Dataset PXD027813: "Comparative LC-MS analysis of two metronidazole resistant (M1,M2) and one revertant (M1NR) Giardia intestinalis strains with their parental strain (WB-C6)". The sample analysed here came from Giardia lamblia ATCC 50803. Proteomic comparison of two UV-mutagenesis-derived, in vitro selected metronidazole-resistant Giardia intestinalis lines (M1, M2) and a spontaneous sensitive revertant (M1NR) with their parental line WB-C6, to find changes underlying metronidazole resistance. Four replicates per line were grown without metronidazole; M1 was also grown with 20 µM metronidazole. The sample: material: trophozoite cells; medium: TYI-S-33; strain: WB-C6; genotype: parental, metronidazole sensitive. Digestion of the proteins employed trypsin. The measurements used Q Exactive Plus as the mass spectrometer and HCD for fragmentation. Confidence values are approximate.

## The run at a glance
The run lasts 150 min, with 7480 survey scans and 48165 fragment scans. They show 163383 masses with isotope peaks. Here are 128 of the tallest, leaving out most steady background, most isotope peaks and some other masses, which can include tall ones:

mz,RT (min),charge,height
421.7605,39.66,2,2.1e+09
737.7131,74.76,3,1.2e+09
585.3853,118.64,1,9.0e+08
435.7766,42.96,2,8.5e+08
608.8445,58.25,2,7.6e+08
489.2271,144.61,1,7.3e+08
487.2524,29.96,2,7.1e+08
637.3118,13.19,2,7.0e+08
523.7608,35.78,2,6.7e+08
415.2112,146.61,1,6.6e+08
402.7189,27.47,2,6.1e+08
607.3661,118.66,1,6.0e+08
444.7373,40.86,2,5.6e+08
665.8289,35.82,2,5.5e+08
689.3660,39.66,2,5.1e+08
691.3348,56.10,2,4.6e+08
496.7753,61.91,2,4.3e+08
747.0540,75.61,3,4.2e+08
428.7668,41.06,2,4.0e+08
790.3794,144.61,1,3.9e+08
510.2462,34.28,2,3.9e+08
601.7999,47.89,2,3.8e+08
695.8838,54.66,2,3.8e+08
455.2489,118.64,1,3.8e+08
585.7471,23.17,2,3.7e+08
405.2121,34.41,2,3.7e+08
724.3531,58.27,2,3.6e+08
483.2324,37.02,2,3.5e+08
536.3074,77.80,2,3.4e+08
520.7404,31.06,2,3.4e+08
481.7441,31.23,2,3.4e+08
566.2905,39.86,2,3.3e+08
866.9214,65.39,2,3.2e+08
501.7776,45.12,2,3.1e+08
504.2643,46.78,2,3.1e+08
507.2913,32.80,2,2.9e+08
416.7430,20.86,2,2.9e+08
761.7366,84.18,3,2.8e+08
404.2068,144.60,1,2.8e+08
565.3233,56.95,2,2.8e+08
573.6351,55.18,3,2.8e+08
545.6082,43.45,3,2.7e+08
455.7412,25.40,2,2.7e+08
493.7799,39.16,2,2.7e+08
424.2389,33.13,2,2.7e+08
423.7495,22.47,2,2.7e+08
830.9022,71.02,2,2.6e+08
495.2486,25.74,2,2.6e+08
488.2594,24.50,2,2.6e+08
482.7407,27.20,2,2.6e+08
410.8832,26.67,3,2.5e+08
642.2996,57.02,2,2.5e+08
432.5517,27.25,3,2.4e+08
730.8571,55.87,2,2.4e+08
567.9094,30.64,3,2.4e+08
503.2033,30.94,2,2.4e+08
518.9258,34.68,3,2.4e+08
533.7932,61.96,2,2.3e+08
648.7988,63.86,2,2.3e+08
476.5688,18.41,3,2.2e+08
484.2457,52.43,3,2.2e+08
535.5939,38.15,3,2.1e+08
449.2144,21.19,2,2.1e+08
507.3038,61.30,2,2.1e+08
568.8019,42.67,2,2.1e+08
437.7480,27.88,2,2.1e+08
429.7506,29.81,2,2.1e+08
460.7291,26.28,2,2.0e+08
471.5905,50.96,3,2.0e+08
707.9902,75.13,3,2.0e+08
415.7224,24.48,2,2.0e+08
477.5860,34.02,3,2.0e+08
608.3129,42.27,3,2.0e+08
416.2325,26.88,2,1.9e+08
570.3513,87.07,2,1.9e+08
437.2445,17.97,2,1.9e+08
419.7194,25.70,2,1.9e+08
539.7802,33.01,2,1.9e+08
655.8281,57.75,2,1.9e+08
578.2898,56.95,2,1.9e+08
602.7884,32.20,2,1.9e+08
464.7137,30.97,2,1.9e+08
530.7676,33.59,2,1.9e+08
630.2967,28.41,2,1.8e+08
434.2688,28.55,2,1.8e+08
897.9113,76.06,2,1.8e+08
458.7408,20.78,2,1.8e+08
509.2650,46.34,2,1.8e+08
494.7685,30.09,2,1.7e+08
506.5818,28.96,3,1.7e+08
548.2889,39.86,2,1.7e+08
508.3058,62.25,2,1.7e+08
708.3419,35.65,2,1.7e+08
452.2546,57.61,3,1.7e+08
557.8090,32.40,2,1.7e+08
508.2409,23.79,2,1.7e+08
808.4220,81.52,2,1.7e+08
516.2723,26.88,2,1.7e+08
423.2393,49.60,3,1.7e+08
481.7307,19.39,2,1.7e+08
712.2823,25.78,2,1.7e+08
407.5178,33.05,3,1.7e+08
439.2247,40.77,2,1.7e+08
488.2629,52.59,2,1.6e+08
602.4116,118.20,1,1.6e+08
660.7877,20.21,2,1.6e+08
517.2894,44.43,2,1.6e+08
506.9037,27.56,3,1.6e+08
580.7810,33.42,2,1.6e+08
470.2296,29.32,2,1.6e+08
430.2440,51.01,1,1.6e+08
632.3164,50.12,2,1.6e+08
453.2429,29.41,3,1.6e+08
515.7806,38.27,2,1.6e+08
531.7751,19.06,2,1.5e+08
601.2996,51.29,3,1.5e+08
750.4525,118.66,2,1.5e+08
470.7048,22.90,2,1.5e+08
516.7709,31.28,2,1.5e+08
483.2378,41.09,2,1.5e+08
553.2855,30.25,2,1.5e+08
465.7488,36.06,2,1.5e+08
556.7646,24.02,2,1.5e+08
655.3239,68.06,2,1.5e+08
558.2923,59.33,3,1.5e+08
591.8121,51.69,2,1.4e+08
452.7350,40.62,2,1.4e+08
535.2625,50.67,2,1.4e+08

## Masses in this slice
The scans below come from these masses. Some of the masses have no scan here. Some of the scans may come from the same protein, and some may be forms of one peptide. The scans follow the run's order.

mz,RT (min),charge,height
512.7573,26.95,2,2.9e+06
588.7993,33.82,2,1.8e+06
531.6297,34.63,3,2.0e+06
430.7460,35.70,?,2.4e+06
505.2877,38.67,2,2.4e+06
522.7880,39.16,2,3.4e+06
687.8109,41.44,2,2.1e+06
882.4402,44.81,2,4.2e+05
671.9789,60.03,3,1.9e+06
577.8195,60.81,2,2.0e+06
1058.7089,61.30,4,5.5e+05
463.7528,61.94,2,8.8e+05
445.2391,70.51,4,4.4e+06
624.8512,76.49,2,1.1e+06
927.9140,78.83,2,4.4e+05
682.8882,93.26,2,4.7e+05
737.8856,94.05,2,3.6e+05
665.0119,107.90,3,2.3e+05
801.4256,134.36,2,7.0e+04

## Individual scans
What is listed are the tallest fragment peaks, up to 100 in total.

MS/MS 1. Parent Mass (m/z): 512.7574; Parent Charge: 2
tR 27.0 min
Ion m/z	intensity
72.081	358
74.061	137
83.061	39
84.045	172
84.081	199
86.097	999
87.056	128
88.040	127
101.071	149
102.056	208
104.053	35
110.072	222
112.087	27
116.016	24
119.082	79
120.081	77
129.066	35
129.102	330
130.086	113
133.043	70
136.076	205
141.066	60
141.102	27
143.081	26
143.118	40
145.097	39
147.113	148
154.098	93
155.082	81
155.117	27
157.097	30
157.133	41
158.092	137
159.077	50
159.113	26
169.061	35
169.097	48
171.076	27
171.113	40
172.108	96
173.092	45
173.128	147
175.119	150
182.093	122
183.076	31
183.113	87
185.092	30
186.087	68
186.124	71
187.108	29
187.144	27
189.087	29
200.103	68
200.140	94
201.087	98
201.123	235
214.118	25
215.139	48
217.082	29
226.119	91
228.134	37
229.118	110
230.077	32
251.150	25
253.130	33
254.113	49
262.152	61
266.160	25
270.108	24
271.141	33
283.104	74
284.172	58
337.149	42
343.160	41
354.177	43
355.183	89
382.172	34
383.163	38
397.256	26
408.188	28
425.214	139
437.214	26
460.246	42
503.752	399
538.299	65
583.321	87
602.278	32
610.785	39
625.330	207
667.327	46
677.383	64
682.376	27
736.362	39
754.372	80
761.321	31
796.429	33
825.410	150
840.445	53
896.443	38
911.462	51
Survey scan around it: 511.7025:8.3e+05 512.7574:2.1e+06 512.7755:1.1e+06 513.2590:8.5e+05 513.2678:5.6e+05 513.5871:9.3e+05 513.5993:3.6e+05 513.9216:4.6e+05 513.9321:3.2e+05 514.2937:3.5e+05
Putative peptide: QAAESIYSR (99%)
Protein: Outer-arm dynein gamma (GL50803_0016804A, A0A644F2W2)
Marked peaks: y1 = 175.119, y2 = 262.152, y3 = 425.214, y4 = 538.299, y5 = 625.330, y6 = 754.372, y7 = 825.410, y8 = 896.443, b2 = 200.103, b3 = 271.141, y1-NH3 = 158.092, y3-NH3 = 408.188, y6-H2O = 736.362, b2-H2O = 182.093, b2-NH3 = 183.076, b3-H2O = 253.130, b3-NH3 = 254.113, b4-H2O = 382.172, a1 = 101.071, a2 = 172.108, precursor-H2O++ = 503.752, E-H2O immonium = 84.045, L/I immonium = 86.097, E immonium = 102.056, R-NH3 immonium = 112.087, Y immonium = 136.076

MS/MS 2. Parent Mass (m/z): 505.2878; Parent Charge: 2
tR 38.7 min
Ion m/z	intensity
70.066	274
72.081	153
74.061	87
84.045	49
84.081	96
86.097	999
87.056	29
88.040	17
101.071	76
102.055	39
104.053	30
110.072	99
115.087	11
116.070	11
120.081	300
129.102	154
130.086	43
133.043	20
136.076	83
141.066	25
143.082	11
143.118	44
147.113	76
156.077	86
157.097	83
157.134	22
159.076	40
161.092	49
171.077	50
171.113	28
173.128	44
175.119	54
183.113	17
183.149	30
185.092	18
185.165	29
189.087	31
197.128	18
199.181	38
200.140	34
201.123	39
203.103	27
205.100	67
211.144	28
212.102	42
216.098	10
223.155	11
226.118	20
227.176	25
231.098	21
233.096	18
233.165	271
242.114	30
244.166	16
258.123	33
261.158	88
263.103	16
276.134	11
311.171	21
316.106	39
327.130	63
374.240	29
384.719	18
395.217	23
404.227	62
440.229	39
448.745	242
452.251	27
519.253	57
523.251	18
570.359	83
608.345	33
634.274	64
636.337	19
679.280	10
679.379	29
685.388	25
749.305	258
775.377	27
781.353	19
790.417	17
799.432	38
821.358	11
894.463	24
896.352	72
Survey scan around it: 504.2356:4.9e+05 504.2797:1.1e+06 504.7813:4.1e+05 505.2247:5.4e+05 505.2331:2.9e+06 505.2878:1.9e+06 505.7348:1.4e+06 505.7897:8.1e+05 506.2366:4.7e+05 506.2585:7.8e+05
Putative peptide: IPNDPVLNK (99%)
Protein: Outer-arm dynein gamma (GL50803_0016804A, A0A644F2W2)
Marked peaks: y1 = 147.113, y2 = 261.158, y3 = 374.240, y5 = 570.359, y6 = 685.388, y7 = 799.432, y8++ = 448.745, b2 = 211.144, b6 = 636.337, y1-H2O = 129.102, y1-NH3 = 130.086, y8-NH3++ = 440.229, b5-H2O = 519.253, a2 = 183.149, a6 = 608.345, int PV = 197.128, int PN = 212.102, int PND = 327.130, int PNDPV = 523.251, P immonium = 70.066, V immonium = 72.081, K-NH3 immonium = 84.081, L/I immonium = 86.097, N immonium = 87.056, D immonium = 88.040

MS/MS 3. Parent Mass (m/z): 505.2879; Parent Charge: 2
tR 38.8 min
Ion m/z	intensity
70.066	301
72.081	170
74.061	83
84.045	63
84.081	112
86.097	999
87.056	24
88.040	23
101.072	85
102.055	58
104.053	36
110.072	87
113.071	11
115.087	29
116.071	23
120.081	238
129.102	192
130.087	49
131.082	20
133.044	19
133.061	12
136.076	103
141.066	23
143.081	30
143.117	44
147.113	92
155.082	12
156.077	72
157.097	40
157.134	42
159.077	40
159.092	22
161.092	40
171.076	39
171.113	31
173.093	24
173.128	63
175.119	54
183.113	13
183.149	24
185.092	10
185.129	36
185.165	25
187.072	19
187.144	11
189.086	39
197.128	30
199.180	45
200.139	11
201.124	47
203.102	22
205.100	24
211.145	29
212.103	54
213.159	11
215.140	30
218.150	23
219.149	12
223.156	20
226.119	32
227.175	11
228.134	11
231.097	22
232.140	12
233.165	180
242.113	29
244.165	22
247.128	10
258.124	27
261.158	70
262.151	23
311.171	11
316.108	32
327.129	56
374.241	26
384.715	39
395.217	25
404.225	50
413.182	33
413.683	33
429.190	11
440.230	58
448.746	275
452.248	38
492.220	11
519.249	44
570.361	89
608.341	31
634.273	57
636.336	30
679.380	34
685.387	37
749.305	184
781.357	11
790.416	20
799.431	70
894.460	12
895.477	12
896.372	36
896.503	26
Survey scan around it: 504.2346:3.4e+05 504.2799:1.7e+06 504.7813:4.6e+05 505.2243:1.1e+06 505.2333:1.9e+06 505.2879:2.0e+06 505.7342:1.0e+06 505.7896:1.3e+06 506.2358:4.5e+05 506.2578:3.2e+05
The same precursor as scan 2 and at about the same time. Shared peaks include scan 2's b6, y1, y2, y3, y5, y6, y7 and y8++.
Putative peptide: IPNDPVLNK (99%)
Protein: Outer-arm dynein gamma (GL50803_0016804A, A0A644F2W2)
Marked peaks: y1 = 147.113, y2 = 261.158, y3 = 374.241, y5 = 570.361, y6 = 685.387, y7 = 799.431, y8++ = 448.746, b2 = 211.145, b6 = 636.336, y1-H2O = 129.102, y1-NH3 = 130.087, y8-NH3++ = 440.230, a2 = 183.149, a6 = 608.341, int VL-CO = 185.165, int PV = 197.128, int LN-CO = 200.139, int PN = 212.103, int VL = 213.159, int LN = 228.134, int PND = 327.129, P immonium = 70.066, V immonium = 72.081, K-NH3 immonium = 84.081, L/I immonium = 86.097, N immonium = 87.056, D immonium = 88.040

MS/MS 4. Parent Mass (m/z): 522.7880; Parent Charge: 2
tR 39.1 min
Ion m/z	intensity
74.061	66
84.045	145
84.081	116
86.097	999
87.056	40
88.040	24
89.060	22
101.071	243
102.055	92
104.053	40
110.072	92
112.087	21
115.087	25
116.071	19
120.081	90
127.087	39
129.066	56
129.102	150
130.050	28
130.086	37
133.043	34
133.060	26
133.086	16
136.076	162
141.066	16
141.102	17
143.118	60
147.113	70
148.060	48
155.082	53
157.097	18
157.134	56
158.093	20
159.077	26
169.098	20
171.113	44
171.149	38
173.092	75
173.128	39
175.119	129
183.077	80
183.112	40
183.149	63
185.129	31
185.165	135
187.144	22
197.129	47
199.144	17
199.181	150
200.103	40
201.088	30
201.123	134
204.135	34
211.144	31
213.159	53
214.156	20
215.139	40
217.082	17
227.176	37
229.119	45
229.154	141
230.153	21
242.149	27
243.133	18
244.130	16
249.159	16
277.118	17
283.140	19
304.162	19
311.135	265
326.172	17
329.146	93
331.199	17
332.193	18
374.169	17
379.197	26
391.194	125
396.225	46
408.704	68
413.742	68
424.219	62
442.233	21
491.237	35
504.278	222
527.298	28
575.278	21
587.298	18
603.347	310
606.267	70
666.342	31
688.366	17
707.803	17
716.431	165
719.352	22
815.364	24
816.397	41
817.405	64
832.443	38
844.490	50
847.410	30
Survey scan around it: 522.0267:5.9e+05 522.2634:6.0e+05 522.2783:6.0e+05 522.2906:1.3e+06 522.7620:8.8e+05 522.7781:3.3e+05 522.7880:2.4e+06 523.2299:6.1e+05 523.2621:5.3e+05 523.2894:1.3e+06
Putative peptide: EAQIVLSER (99%)
Protein: Outer-arm dynein gamma (GL50803_0016804A, A0A644F2W2)
Marked peaks: y1 = 175.119, y2 = 304.162, y3 = 391.194, y4 = 504.278, y5 = 603.347, y6 = 716.431, y7 = 844.490, b2 = 201.088, b3 = 329.146, b4 = 442.233, y1-NH3 = 158.093, y3-NH3 = 374.169, y4-NH3++ = 244.130, y7-H2O++ = 413.742, b2-H2O = 183.077, b3-H2O = 311.135, b4-H2O = 424.219, a1 = 102.055, a2 = 173.092, int LS-CO = 173.128, int LS-H2O = 183.112, int IV-CO = 185.165, int AQ = 200.103, int LS = 201.123, int IV = 213.159, int QI-CO = 214.156, int SE = 217.082, int QI = 242.149, E-H2O immonium = 84.045, L/I immonium = 86.097, Q immonium = 101.071, R-NH3 immonium = 112.087

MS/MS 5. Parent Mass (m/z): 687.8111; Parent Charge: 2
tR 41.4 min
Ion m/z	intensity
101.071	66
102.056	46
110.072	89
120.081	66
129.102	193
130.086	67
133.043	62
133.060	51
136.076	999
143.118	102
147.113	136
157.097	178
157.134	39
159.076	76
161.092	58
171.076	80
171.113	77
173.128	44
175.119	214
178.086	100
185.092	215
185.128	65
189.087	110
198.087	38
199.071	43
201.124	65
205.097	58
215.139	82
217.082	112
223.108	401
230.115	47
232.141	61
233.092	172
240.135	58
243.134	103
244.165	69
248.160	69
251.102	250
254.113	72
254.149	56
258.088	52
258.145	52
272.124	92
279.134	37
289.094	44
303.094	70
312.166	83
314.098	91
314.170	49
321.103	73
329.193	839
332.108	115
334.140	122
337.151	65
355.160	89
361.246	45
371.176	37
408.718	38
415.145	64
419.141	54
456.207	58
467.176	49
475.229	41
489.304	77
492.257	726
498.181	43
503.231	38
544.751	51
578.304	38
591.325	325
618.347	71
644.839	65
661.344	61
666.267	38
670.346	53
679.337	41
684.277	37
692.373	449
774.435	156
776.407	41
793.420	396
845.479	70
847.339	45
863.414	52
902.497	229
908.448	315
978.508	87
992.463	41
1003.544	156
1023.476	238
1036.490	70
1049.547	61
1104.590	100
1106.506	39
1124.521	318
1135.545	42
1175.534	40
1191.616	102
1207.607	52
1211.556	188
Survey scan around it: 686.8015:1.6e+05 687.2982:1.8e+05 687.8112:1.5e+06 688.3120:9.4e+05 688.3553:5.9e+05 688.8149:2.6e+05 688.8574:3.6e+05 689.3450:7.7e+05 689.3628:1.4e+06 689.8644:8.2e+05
Putative peptide: YSTDDTTVYPGR (99%)
Protein: Outer-arm dynein gamma (GL50803_0016804A, A0A644F2W2)
Marked peaks: y1 = 175.119, y2 = 232.141, y3 = 329.193, y4 = 492.257, y5 = 591.325, y6 = 692.373, y7 = 793.420, y8 = 908.448, y9 = 1023.476, y10 = 1124.521, y11 = 1211.556, b2 = 251.102, b4 = 467.176, y3-NH3 = 312.166, y4-NH3 = 475.229, y9-H2O++ = 503.231, y10-H2O = 1106.506, b2-H2O = 233.092, b3-H2O = 334.140, a2 = 223.108, int ST-CO = 161.092, int ST-H2O = 171.076, int TV-CO = 173.128, int ST = 189.087, int TD-H2O = 199.071, int TV = 201.124, int TD = 217.082, int TDD-H2O = 314.098, int TDD = 332.108, int STDD = 419.141, Y immonium = 136.076

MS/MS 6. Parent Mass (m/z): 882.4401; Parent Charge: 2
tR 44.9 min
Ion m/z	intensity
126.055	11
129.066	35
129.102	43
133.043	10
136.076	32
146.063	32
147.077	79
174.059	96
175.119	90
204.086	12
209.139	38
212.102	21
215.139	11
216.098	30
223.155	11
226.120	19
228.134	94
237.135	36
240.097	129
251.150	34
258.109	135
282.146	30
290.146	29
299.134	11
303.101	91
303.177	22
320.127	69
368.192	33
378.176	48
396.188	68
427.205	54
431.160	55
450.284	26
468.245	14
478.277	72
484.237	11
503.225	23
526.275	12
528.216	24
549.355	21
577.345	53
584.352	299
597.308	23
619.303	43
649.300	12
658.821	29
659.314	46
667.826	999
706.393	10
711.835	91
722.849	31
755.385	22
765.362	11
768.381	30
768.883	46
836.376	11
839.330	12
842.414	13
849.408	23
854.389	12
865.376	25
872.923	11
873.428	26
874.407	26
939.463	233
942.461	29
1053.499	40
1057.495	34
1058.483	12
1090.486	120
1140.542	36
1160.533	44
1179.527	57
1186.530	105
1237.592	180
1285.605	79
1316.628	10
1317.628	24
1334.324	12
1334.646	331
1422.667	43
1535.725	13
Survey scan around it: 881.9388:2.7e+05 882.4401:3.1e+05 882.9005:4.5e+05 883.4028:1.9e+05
Putative peptide: VQIHVEDENDPAIQR at M+1 (99%)
Protein: Outer-arm dynein gamma (GL50803_0016804A, A0A644F2W2)
Marked peaks: y1 = 175.119, y2 = 303.177, y5 = 584.352, y8 = 942.461, y9 = 1057.495, y10 = 1186.530, y11 = 1285.605, y12 = 1422.667, y12++ = 711.835, y13 = 1535.725, y13++ = 768.381, b2 = 228.134, b4 = 478.277, b5 = 577.345, b6 = 706.393, b10 = 1179.527, a4 = 450.284, a5 = 549.355, precursor-H2O++ = 872.923, precursor-NH3++ = 873.428, y13++ M+1 = 768.883

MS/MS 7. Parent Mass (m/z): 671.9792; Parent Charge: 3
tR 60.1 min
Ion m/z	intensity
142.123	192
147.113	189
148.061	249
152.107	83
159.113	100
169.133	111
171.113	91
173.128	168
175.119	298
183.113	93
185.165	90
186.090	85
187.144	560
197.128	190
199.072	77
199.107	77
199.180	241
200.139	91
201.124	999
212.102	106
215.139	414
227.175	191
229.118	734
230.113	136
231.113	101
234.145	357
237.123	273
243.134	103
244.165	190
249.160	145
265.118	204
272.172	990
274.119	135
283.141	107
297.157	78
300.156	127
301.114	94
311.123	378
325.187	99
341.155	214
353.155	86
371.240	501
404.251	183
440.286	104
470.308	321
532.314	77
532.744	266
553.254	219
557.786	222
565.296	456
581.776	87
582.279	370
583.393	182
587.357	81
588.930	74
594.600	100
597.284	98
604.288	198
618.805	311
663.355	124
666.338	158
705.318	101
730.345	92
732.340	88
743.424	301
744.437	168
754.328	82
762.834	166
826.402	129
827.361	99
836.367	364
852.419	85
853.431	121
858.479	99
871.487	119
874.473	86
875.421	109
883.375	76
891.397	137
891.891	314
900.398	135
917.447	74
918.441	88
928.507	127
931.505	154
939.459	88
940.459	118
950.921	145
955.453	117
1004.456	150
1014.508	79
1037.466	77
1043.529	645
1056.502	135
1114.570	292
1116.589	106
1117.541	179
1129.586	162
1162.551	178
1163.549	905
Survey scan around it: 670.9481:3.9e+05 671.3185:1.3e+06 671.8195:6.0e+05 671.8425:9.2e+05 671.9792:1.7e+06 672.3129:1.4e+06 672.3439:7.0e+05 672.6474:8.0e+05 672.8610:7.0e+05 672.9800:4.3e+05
Putative peptide: LTQFDTDHTEYMQGISK (99%)
Protein: Outer-arm dynein gamma (GL50803_0016804A, A0A644F2W2)
Marked peaks: y1 = 147.113, y2 = 234.145, y4 = 404.251, y6 = 663.355, y8 = 955.453, y9 = 1056.502, y10++ = 597.284, y12++ = 705.318, y13++ = 762.834, y14++ = 836.367, y15++ = 900.398, y16++ = 950.921, b2 = 215.139, y13-NH3++ = 754.328, y14-H2O++ = 827.361, y15-H2O++ = 891.397, y15-NH3++ = 891.891, b2-H2O = 197.128, b3-H2O = 325.187, a2 = 187.144

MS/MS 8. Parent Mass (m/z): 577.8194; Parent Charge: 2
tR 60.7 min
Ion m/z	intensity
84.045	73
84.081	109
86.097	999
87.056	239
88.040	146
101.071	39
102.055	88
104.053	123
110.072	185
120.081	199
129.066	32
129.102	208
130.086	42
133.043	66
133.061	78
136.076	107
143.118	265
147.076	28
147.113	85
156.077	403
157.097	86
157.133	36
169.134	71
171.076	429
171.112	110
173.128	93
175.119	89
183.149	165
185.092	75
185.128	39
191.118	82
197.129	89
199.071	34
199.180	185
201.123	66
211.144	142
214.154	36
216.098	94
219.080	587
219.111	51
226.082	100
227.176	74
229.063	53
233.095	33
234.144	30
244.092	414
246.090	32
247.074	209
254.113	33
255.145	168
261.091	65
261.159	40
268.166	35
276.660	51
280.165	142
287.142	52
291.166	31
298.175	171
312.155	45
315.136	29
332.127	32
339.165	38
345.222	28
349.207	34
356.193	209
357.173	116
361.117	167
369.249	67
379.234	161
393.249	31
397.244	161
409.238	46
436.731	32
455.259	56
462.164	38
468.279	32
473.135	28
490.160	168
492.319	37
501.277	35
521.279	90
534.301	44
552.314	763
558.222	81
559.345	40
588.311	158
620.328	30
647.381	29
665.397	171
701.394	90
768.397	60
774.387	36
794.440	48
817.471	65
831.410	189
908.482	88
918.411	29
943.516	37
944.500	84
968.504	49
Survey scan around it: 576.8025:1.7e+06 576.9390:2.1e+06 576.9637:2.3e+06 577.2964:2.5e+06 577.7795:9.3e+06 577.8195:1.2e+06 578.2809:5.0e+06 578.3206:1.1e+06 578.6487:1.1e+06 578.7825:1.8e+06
Putative peptide: IPIGWSPTAGR (99%)
Protein: Outer-arm dynein gamma (GL50803_0016804A, A0A644F2W2)
Marked peaks: y1 = 175.119, y5 = 501.277, y6 = 588.311, y7 = 774.387, y8 = 831.410, y9 = 944.500, y10++ = 521.279, b2 = 211.144, a2 = 183.149, L/I immonium = 86.097

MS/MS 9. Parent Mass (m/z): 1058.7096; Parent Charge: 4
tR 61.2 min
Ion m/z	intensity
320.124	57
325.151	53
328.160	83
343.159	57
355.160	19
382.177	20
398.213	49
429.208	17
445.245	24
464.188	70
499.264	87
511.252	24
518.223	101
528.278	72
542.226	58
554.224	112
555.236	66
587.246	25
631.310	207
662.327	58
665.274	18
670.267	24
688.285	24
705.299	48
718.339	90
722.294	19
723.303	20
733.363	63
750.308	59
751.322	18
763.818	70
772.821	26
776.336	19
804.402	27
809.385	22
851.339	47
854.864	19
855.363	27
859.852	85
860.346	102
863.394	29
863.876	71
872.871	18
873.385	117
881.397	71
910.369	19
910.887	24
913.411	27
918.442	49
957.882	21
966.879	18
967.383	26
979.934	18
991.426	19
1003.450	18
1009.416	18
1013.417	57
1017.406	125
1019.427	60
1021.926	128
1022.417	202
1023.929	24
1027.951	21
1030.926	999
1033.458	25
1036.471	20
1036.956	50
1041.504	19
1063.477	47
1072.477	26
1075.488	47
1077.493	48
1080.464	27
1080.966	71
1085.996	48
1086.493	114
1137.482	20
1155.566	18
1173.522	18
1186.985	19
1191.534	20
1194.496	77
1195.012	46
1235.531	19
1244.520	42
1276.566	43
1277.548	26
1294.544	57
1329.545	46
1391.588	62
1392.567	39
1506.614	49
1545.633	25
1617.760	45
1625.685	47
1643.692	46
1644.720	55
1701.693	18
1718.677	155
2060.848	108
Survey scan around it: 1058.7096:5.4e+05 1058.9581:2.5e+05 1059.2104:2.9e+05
Putative peptide: YAFGDPHNDPSQGGTVTVNNVPGSTPDDDNEDNAAYTNHK at M+1 (98%)
Protein: Outer-arm dynein gamma (GL50803_0016804A, A0A644F2W2)
Marked peaks: y3 = 398.213, y4 = 499.264, y5 = 662.327, y6 = 733.363, y7 = 804.402, y8 = 918.442, y9 = 1033.458, y11 = 1276.566, y12 = 1391.588, y13 = 1506.614, y15 = 1718.677, y15++ = 859.852, y16++ = 910.369, y19 = 2060.848, y19++ = 1030.926, y20++ = 1080.464, y21++ = 1137.482, y22++ = 1194.496, y24++ = 1294.544, b3 = 382.177, b5 = 554.224, b9 = 1017.406, b12 = 1329.545, b12++ = 665.274, b14++ = 722.294, b15++ = 772.821, b16 = 1643.692, b17++ = 872.871, b20++ = 1036.471, b21++ = 1085.996, y15-NH3 = 1701.693, y15-NH3++ = 851.339, y19-H2O++ = 1021.926, y19-NH3++ = 1022.417, y23-NH3++ = 1235.531, b15-H2O++ = 763.818, b16-H2O = 1625.685, b17-H2O++ = 863.876, b18-H2O++ = 913.411, b20-NH3++ = 1027.951, b21-NH3++ = 1077.493, int FGD = 320.124, int VNN = 328.160, int PGST = 343.159, int TVNN = 429.208, int DPHN = 464.188, y15++ M+1 = 860.346, y20++ M+1 = 1080.966, b21++ M+1 = 1086.493

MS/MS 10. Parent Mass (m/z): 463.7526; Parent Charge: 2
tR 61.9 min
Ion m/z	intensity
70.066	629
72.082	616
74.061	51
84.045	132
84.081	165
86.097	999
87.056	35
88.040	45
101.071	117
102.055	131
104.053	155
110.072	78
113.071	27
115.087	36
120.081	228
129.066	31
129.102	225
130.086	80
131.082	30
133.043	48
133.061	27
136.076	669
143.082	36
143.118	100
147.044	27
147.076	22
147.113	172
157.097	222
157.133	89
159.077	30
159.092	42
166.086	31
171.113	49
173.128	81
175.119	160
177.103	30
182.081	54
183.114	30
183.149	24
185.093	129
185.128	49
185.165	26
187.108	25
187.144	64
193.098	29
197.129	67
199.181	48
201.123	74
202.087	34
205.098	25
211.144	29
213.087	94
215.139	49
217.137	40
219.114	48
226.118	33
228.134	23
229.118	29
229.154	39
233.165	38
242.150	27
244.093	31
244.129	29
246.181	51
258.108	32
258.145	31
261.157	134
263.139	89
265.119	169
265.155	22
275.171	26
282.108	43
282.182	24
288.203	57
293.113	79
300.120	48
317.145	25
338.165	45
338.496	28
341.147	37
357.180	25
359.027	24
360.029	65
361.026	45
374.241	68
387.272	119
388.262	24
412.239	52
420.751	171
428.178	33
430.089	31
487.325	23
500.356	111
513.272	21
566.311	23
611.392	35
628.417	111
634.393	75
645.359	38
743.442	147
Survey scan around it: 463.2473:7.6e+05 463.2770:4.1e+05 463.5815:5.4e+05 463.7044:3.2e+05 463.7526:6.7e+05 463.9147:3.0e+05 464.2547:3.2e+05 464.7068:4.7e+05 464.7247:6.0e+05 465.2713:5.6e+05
Putative peptide: YEFLLNK (80%)
Protein: Outer-arm dynein gamma (GL50803_0016804A, A0A644F2W2), if the peptide is right
Marked peaks: y1 = 147.113, y2 = 261.157, y3 = 374.241, y4 = 487.325, y5 = 634.393, b2 = 293.113, y1-H2O = 129.102, y1-NH3 = 130.086, y2-NH3 = 244.129, a2 = 265.119, E-H2O immonium = 84.045, K-NH3 immonium = 84.081, L/I immonium = 86.097, N immonium = 87.056, E immonium = 102.055, F immonium = 120.081, Y immonium = 136.076

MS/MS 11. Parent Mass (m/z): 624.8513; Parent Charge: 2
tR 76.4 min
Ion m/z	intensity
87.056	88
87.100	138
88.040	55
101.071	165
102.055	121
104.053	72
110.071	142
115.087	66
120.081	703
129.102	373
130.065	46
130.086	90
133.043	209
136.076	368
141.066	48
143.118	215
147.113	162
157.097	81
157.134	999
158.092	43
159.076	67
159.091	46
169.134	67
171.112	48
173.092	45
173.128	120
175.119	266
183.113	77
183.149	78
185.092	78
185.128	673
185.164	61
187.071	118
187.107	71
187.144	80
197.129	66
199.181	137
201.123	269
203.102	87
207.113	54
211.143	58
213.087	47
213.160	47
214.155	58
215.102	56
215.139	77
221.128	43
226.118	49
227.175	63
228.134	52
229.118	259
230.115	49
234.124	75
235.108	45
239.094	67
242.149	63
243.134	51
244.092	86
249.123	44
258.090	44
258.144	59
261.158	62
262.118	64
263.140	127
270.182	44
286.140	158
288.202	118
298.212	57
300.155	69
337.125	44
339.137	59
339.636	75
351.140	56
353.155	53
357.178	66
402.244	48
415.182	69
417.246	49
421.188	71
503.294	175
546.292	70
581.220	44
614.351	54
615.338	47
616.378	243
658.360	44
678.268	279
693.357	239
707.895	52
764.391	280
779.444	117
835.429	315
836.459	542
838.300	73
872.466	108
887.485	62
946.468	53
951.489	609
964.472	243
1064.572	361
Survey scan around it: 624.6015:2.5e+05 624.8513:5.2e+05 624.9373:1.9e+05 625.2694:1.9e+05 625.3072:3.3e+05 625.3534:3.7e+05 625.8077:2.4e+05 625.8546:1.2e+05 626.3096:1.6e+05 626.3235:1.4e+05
Putative peptide: AIIDGYLTNIR (99%)
Protein: Outer-arm dynein gamma (GL50803_0016804A, A0A644F2W2)
Marked peaks: y1 = 175.119, y2 = 288.202, y3 = 402.244, y4 = 503.294, y5 = 616.378, y6 = 779.444, y7 = 836.459, y8 = 951.489, y9 = 1064.572, b2 = 185.128, b3 = 298.212, y1-NH3 = 158.092, a2 = 157.134, int IDG = 286.140, N immonium = 87.056, D immonium = 88.040, Y immonium = 136.076

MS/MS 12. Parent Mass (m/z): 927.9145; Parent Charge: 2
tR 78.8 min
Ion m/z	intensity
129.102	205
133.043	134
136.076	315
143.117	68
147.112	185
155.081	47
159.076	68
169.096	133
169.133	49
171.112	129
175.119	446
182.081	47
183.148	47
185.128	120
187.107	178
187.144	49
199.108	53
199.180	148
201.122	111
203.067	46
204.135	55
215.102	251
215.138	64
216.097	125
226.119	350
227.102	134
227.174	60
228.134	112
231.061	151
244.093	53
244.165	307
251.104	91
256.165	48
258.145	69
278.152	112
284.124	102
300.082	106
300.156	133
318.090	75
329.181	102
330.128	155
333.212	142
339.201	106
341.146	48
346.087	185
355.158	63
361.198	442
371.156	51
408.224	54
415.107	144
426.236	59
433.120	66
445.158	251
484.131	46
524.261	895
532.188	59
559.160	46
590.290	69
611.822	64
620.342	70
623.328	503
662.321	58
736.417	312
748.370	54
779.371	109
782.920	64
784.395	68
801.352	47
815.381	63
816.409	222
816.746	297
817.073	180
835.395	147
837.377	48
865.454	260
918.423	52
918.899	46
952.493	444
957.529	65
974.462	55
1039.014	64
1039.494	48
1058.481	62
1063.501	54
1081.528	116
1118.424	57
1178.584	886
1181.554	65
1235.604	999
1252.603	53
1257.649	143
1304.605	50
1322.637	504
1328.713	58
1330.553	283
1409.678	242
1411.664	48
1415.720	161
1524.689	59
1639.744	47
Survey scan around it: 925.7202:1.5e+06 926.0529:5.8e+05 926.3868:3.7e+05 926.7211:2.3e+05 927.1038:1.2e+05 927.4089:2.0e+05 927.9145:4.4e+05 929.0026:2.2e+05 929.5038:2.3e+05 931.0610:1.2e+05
Putative peptide: VDDDSSGPESEIVYWR at M+1 (99%)
Protein: Outer-arm dynein gamma (GL50803_0016804A, A0A644F2W2)
Marked peaks: y1 = 175.119, y2 = 361.198, y3 = 524.261, y4 = 623.328, y5 = 736.417, y6 = 865.454, y7 = 952.493, y8 = 1081.528, y9 = 1178.584, y10 = 1235.604, y11 = 1322.637, y12 = 1409.678, y13 = 1524.689, b2 = 215.102, b3 = 330.128, b4 = 445.158, b5 = 532.188, b11 = 1118.424, b13 = 1330.553, a2 = 187.107, precursor-NH3++ = 918.899, int GP = 155.081, int PE-CO = 199.108, int DS = 203.067, int PE = 227.102, int DD = 231.061, int GPE = 284.124, int DDD = 346.087, int SGPE = 371.156, int DDDS = 433.120, Y immonium = 136.076

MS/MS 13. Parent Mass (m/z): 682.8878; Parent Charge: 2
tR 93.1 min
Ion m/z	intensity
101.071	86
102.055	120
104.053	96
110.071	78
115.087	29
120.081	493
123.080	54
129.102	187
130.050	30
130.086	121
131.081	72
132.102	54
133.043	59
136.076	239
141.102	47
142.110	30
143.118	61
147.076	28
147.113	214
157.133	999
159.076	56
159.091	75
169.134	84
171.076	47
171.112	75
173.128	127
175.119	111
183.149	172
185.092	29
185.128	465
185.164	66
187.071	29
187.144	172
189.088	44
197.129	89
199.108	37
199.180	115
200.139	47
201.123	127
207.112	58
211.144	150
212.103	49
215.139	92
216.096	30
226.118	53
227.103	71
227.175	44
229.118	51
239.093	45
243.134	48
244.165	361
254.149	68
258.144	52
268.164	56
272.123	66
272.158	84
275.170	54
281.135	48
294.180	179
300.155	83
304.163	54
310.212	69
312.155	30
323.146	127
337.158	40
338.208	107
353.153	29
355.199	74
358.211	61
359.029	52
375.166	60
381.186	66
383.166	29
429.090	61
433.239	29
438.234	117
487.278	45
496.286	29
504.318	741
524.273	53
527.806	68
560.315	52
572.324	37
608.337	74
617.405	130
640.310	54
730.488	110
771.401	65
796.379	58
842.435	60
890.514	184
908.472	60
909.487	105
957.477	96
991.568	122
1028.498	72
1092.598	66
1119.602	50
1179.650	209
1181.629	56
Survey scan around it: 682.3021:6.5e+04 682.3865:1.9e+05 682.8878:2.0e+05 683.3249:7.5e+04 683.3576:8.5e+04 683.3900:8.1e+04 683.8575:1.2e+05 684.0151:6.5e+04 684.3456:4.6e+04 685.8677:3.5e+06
Putative peptide: AISTTC[Carbamidomethyl]LLPLFK at M+1 (99%)
Protein: Outer-arm dynein gamma (GL50803_0016804A, A0A644F2W2)
Marked peaks: y1 = 147.113, y2 = 294.180, y4 = 504.318, y5 = 617.405, y6 = 730.488, y7 = 890.514, y8 = 991.568, y8++ = 496.286, y9 = 1092.598, y10 = 1179.650, b2 = 185.128, b3 = 272.158, y1-H2O = 129.102, y1-NH3 = 130.086, y8-H2O++ = 487.278, b3-H2O = 254.149, b4-H2O = 355.199, b8-H2O = 842.435, a2 = 157.133, a3 = 244.165, int ST-H2O = 171.076, int IS-CO = 173.128, int LP-CO = 183.149, int ST = 189.088, int LL-CO = 199.180, int IS = 201.123, int LP = 211.144, int LL = 227.175, int PLF = 358.211, int TC[Carbamidomethyl]L = 375.166, F immonium = 120.081, C(cam) immonium = 133.043

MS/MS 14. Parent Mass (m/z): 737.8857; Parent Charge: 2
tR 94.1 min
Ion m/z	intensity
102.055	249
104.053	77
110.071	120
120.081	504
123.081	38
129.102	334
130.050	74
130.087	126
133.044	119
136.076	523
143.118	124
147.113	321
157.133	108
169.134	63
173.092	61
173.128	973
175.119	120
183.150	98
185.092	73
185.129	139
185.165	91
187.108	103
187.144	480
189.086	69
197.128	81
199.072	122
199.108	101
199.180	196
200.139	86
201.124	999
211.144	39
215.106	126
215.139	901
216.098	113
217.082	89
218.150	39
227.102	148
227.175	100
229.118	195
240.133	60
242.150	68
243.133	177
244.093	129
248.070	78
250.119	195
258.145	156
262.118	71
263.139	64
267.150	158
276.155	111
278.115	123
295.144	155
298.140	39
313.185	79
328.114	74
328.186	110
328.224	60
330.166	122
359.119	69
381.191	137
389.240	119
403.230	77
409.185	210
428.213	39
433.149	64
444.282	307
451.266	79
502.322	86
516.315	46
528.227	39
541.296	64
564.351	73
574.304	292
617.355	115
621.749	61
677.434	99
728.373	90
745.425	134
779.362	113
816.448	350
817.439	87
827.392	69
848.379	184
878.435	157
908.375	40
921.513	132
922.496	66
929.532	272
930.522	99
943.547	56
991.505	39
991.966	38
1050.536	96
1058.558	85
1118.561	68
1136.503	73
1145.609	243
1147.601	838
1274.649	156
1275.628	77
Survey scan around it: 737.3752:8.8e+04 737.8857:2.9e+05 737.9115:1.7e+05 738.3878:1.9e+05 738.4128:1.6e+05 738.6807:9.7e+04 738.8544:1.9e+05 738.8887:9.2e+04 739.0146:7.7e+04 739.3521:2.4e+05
Putative peptide: SLESELAQDLIEK (99%)
Protein: Outer-arm dynein gamma (GL50803_0016804A, A0A644F2W2)
Marked peaks: y1 = 147.113, y2 = 276.155, y3 = 389.240, y4 = 502.322, y5 = 617.355, y7 = 816.448, y8 = 929.532, y10 = 1145.609, y11 = 1274.649, b2 = 201.124, b3 = 330.166, y1-H2O = 129.102, y1-NH3 = 130.087, y2-H2O = 258.145, b5-H2O = 528.227, a2 = 173.128, int LAQ = 313.185, int LAQD = 428.213, E immonium = 102.055

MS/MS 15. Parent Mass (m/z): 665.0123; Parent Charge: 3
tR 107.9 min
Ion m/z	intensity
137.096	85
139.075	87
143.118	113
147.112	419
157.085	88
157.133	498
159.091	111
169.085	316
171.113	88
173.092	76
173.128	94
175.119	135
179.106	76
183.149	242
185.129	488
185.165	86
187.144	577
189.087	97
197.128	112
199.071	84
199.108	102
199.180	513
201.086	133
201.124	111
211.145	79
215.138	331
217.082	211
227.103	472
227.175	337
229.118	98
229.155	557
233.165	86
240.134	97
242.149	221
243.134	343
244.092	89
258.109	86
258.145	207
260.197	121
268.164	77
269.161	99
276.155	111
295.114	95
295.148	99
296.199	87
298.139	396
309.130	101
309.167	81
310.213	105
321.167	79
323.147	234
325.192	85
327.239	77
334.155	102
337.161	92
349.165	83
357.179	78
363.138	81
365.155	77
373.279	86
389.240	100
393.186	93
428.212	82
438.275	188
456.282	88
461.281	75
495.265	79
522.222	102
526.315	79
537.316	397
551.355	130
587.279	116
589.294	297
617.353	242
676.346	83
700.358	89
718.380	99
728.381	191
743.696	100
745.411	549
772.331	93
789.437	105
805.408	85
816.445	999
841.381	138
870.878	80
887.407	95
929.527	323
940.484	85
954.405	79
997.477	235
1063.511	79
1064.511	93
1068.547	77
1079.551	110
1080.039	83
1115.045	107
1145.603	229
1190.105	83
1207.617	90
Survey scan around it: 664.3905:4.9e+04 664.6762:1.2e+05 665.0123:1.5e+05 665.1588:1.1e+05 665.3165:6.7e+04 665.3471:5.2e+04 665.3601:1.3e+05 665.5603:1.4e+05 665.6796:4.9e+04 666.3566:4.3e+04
Putative peptide: IAEGFSLESELAQDLIEK at M+1 (99%)
Protein: Outer-arm dynein gamma (GL50803_0016804A, A0A644F2W2)
Marked peaks: y1 = 147.112, y2 = 276.155, y3 = 389.240, y5 = 617.353, y6 = 745.411, y7 = 816.445, y8 = 929.527, y10 = 1145.603, b2 = 185.129, b7 = 718.380, b10 = 1063.511, y2-H2O = 258.145, y6-NH3 = 728.381, b6-H2O = 587.279, b7-H2O = 700.358, a2 = 157.133, int AEG = 258.109, int QDL = 357.179, int LAQD = 428.212, b10 M+1 = 1064.511

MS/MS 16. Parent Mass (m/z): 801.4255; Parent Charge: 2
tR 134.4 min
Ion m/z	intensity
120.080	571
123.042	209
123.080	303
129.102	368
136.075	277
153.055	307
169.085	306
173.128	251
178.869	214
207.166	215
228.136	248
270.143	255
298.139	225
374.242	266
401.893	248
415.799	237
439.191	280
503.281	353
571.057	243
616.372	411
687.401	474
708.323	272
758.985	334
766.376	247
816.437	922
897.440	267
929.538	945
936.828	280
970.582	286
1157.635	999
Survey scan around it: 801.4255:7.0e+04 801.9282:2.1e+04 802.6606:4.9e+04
Putative peptide: DSLQDLLEAIENIK at M+1 (99%)
Protein: Outer-arm dynein gamma (GL50803_0016804A, A0A644F2W2)
Marked peaks: y3 = 374.242, y4 = 503.281, y5 = 616.372, y6 = 687.401, y7 = 816.437, y8 = 929.538, y10 = 1157.635, y1-H2O = 129.102, b3-H2O = 298.139, int NI = 228.136

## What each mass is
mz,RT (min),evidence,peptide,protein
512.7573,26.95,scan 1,QAAESIYSR,Outer-arm dynein gamma (A0A644F2W2)
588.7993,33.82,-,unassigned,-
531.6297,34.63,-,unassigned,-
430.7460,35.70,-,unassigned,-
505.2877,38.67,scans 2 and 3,IPNDPVLNK,Outer-arm dynein gamma (A0A644F2W2)
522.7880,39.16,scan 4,EAQIVLSER,Outer-arm dynein gamma (A0A644F2W2)
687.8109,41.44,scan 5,YSTDDTTVYPGR,Outer-arm dynein gamma (A0A644F2W2)
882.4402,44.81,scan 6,VQIHVEDENDPAIQR at M+1,Outer-arm dynein gamma (A0A644F2W2)
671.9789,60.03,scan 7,LTQFDTDHTEYMQGISK,Outer-arm dynein gamma (A0A644F2W2)
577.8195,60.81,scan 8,IPIGWSPTAGR,Outer-arm dynein gamma (A0A644F2W2)
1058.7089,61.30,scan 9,YAFGDPHNDPSQGGTVTVNNVPGSTPDDDNEDNAAYTNHK at M+1,Outer-arm dynein gamma (A0A644F2W2)
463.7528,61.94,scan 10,YEFLLNK (uncertain),"Outer-arm dynein gamma (A0A644F2W2), if the peptide is right"
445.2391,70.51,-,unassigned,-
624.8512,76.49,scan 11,AIIDGYLTNIR,Outer-arm dynein gamma (A0A644F2W2)
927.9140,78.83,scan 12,VDDDSSGPESEIVYWR at M+1,Outer-arm dynein gamma (A0A644F2W2)
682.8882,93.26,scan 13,AISTTC[Carbamidomethyl]LLPLFK at M+1,Outer-arm dynein gamma (A0A644F2W2)
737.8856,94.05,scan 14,SLESELAQDLIEK,Outer-arm dynein gamma (A0A644F2W2)
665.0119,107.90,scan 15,IAEGFSLESELAQDLIEK at M+1,Outer-arm dynein gamma (A0A644F2W2)
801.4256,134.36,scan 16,DSLQDLLEAIENIK at M+1,Outer-arm dynein gamma (A0A644F2W2)

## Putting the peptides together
- Scans 1, 2, 3, 4, 5, 6, 7, 8, 9, 11, 12, 13, 14, 15 and 16: 14 peptides of Outer-arm dynein gamma (GL50803_0016804A, A0A644F2W2). These scans cover residues 14-31, 61-72, 131-141, 149-157, 162-170, 215-230, 519-535, 609-619, 640-654, 775-788, 859-870, 872-911 and 941-949 of its 2270 residues. Scan 10 may belong here too.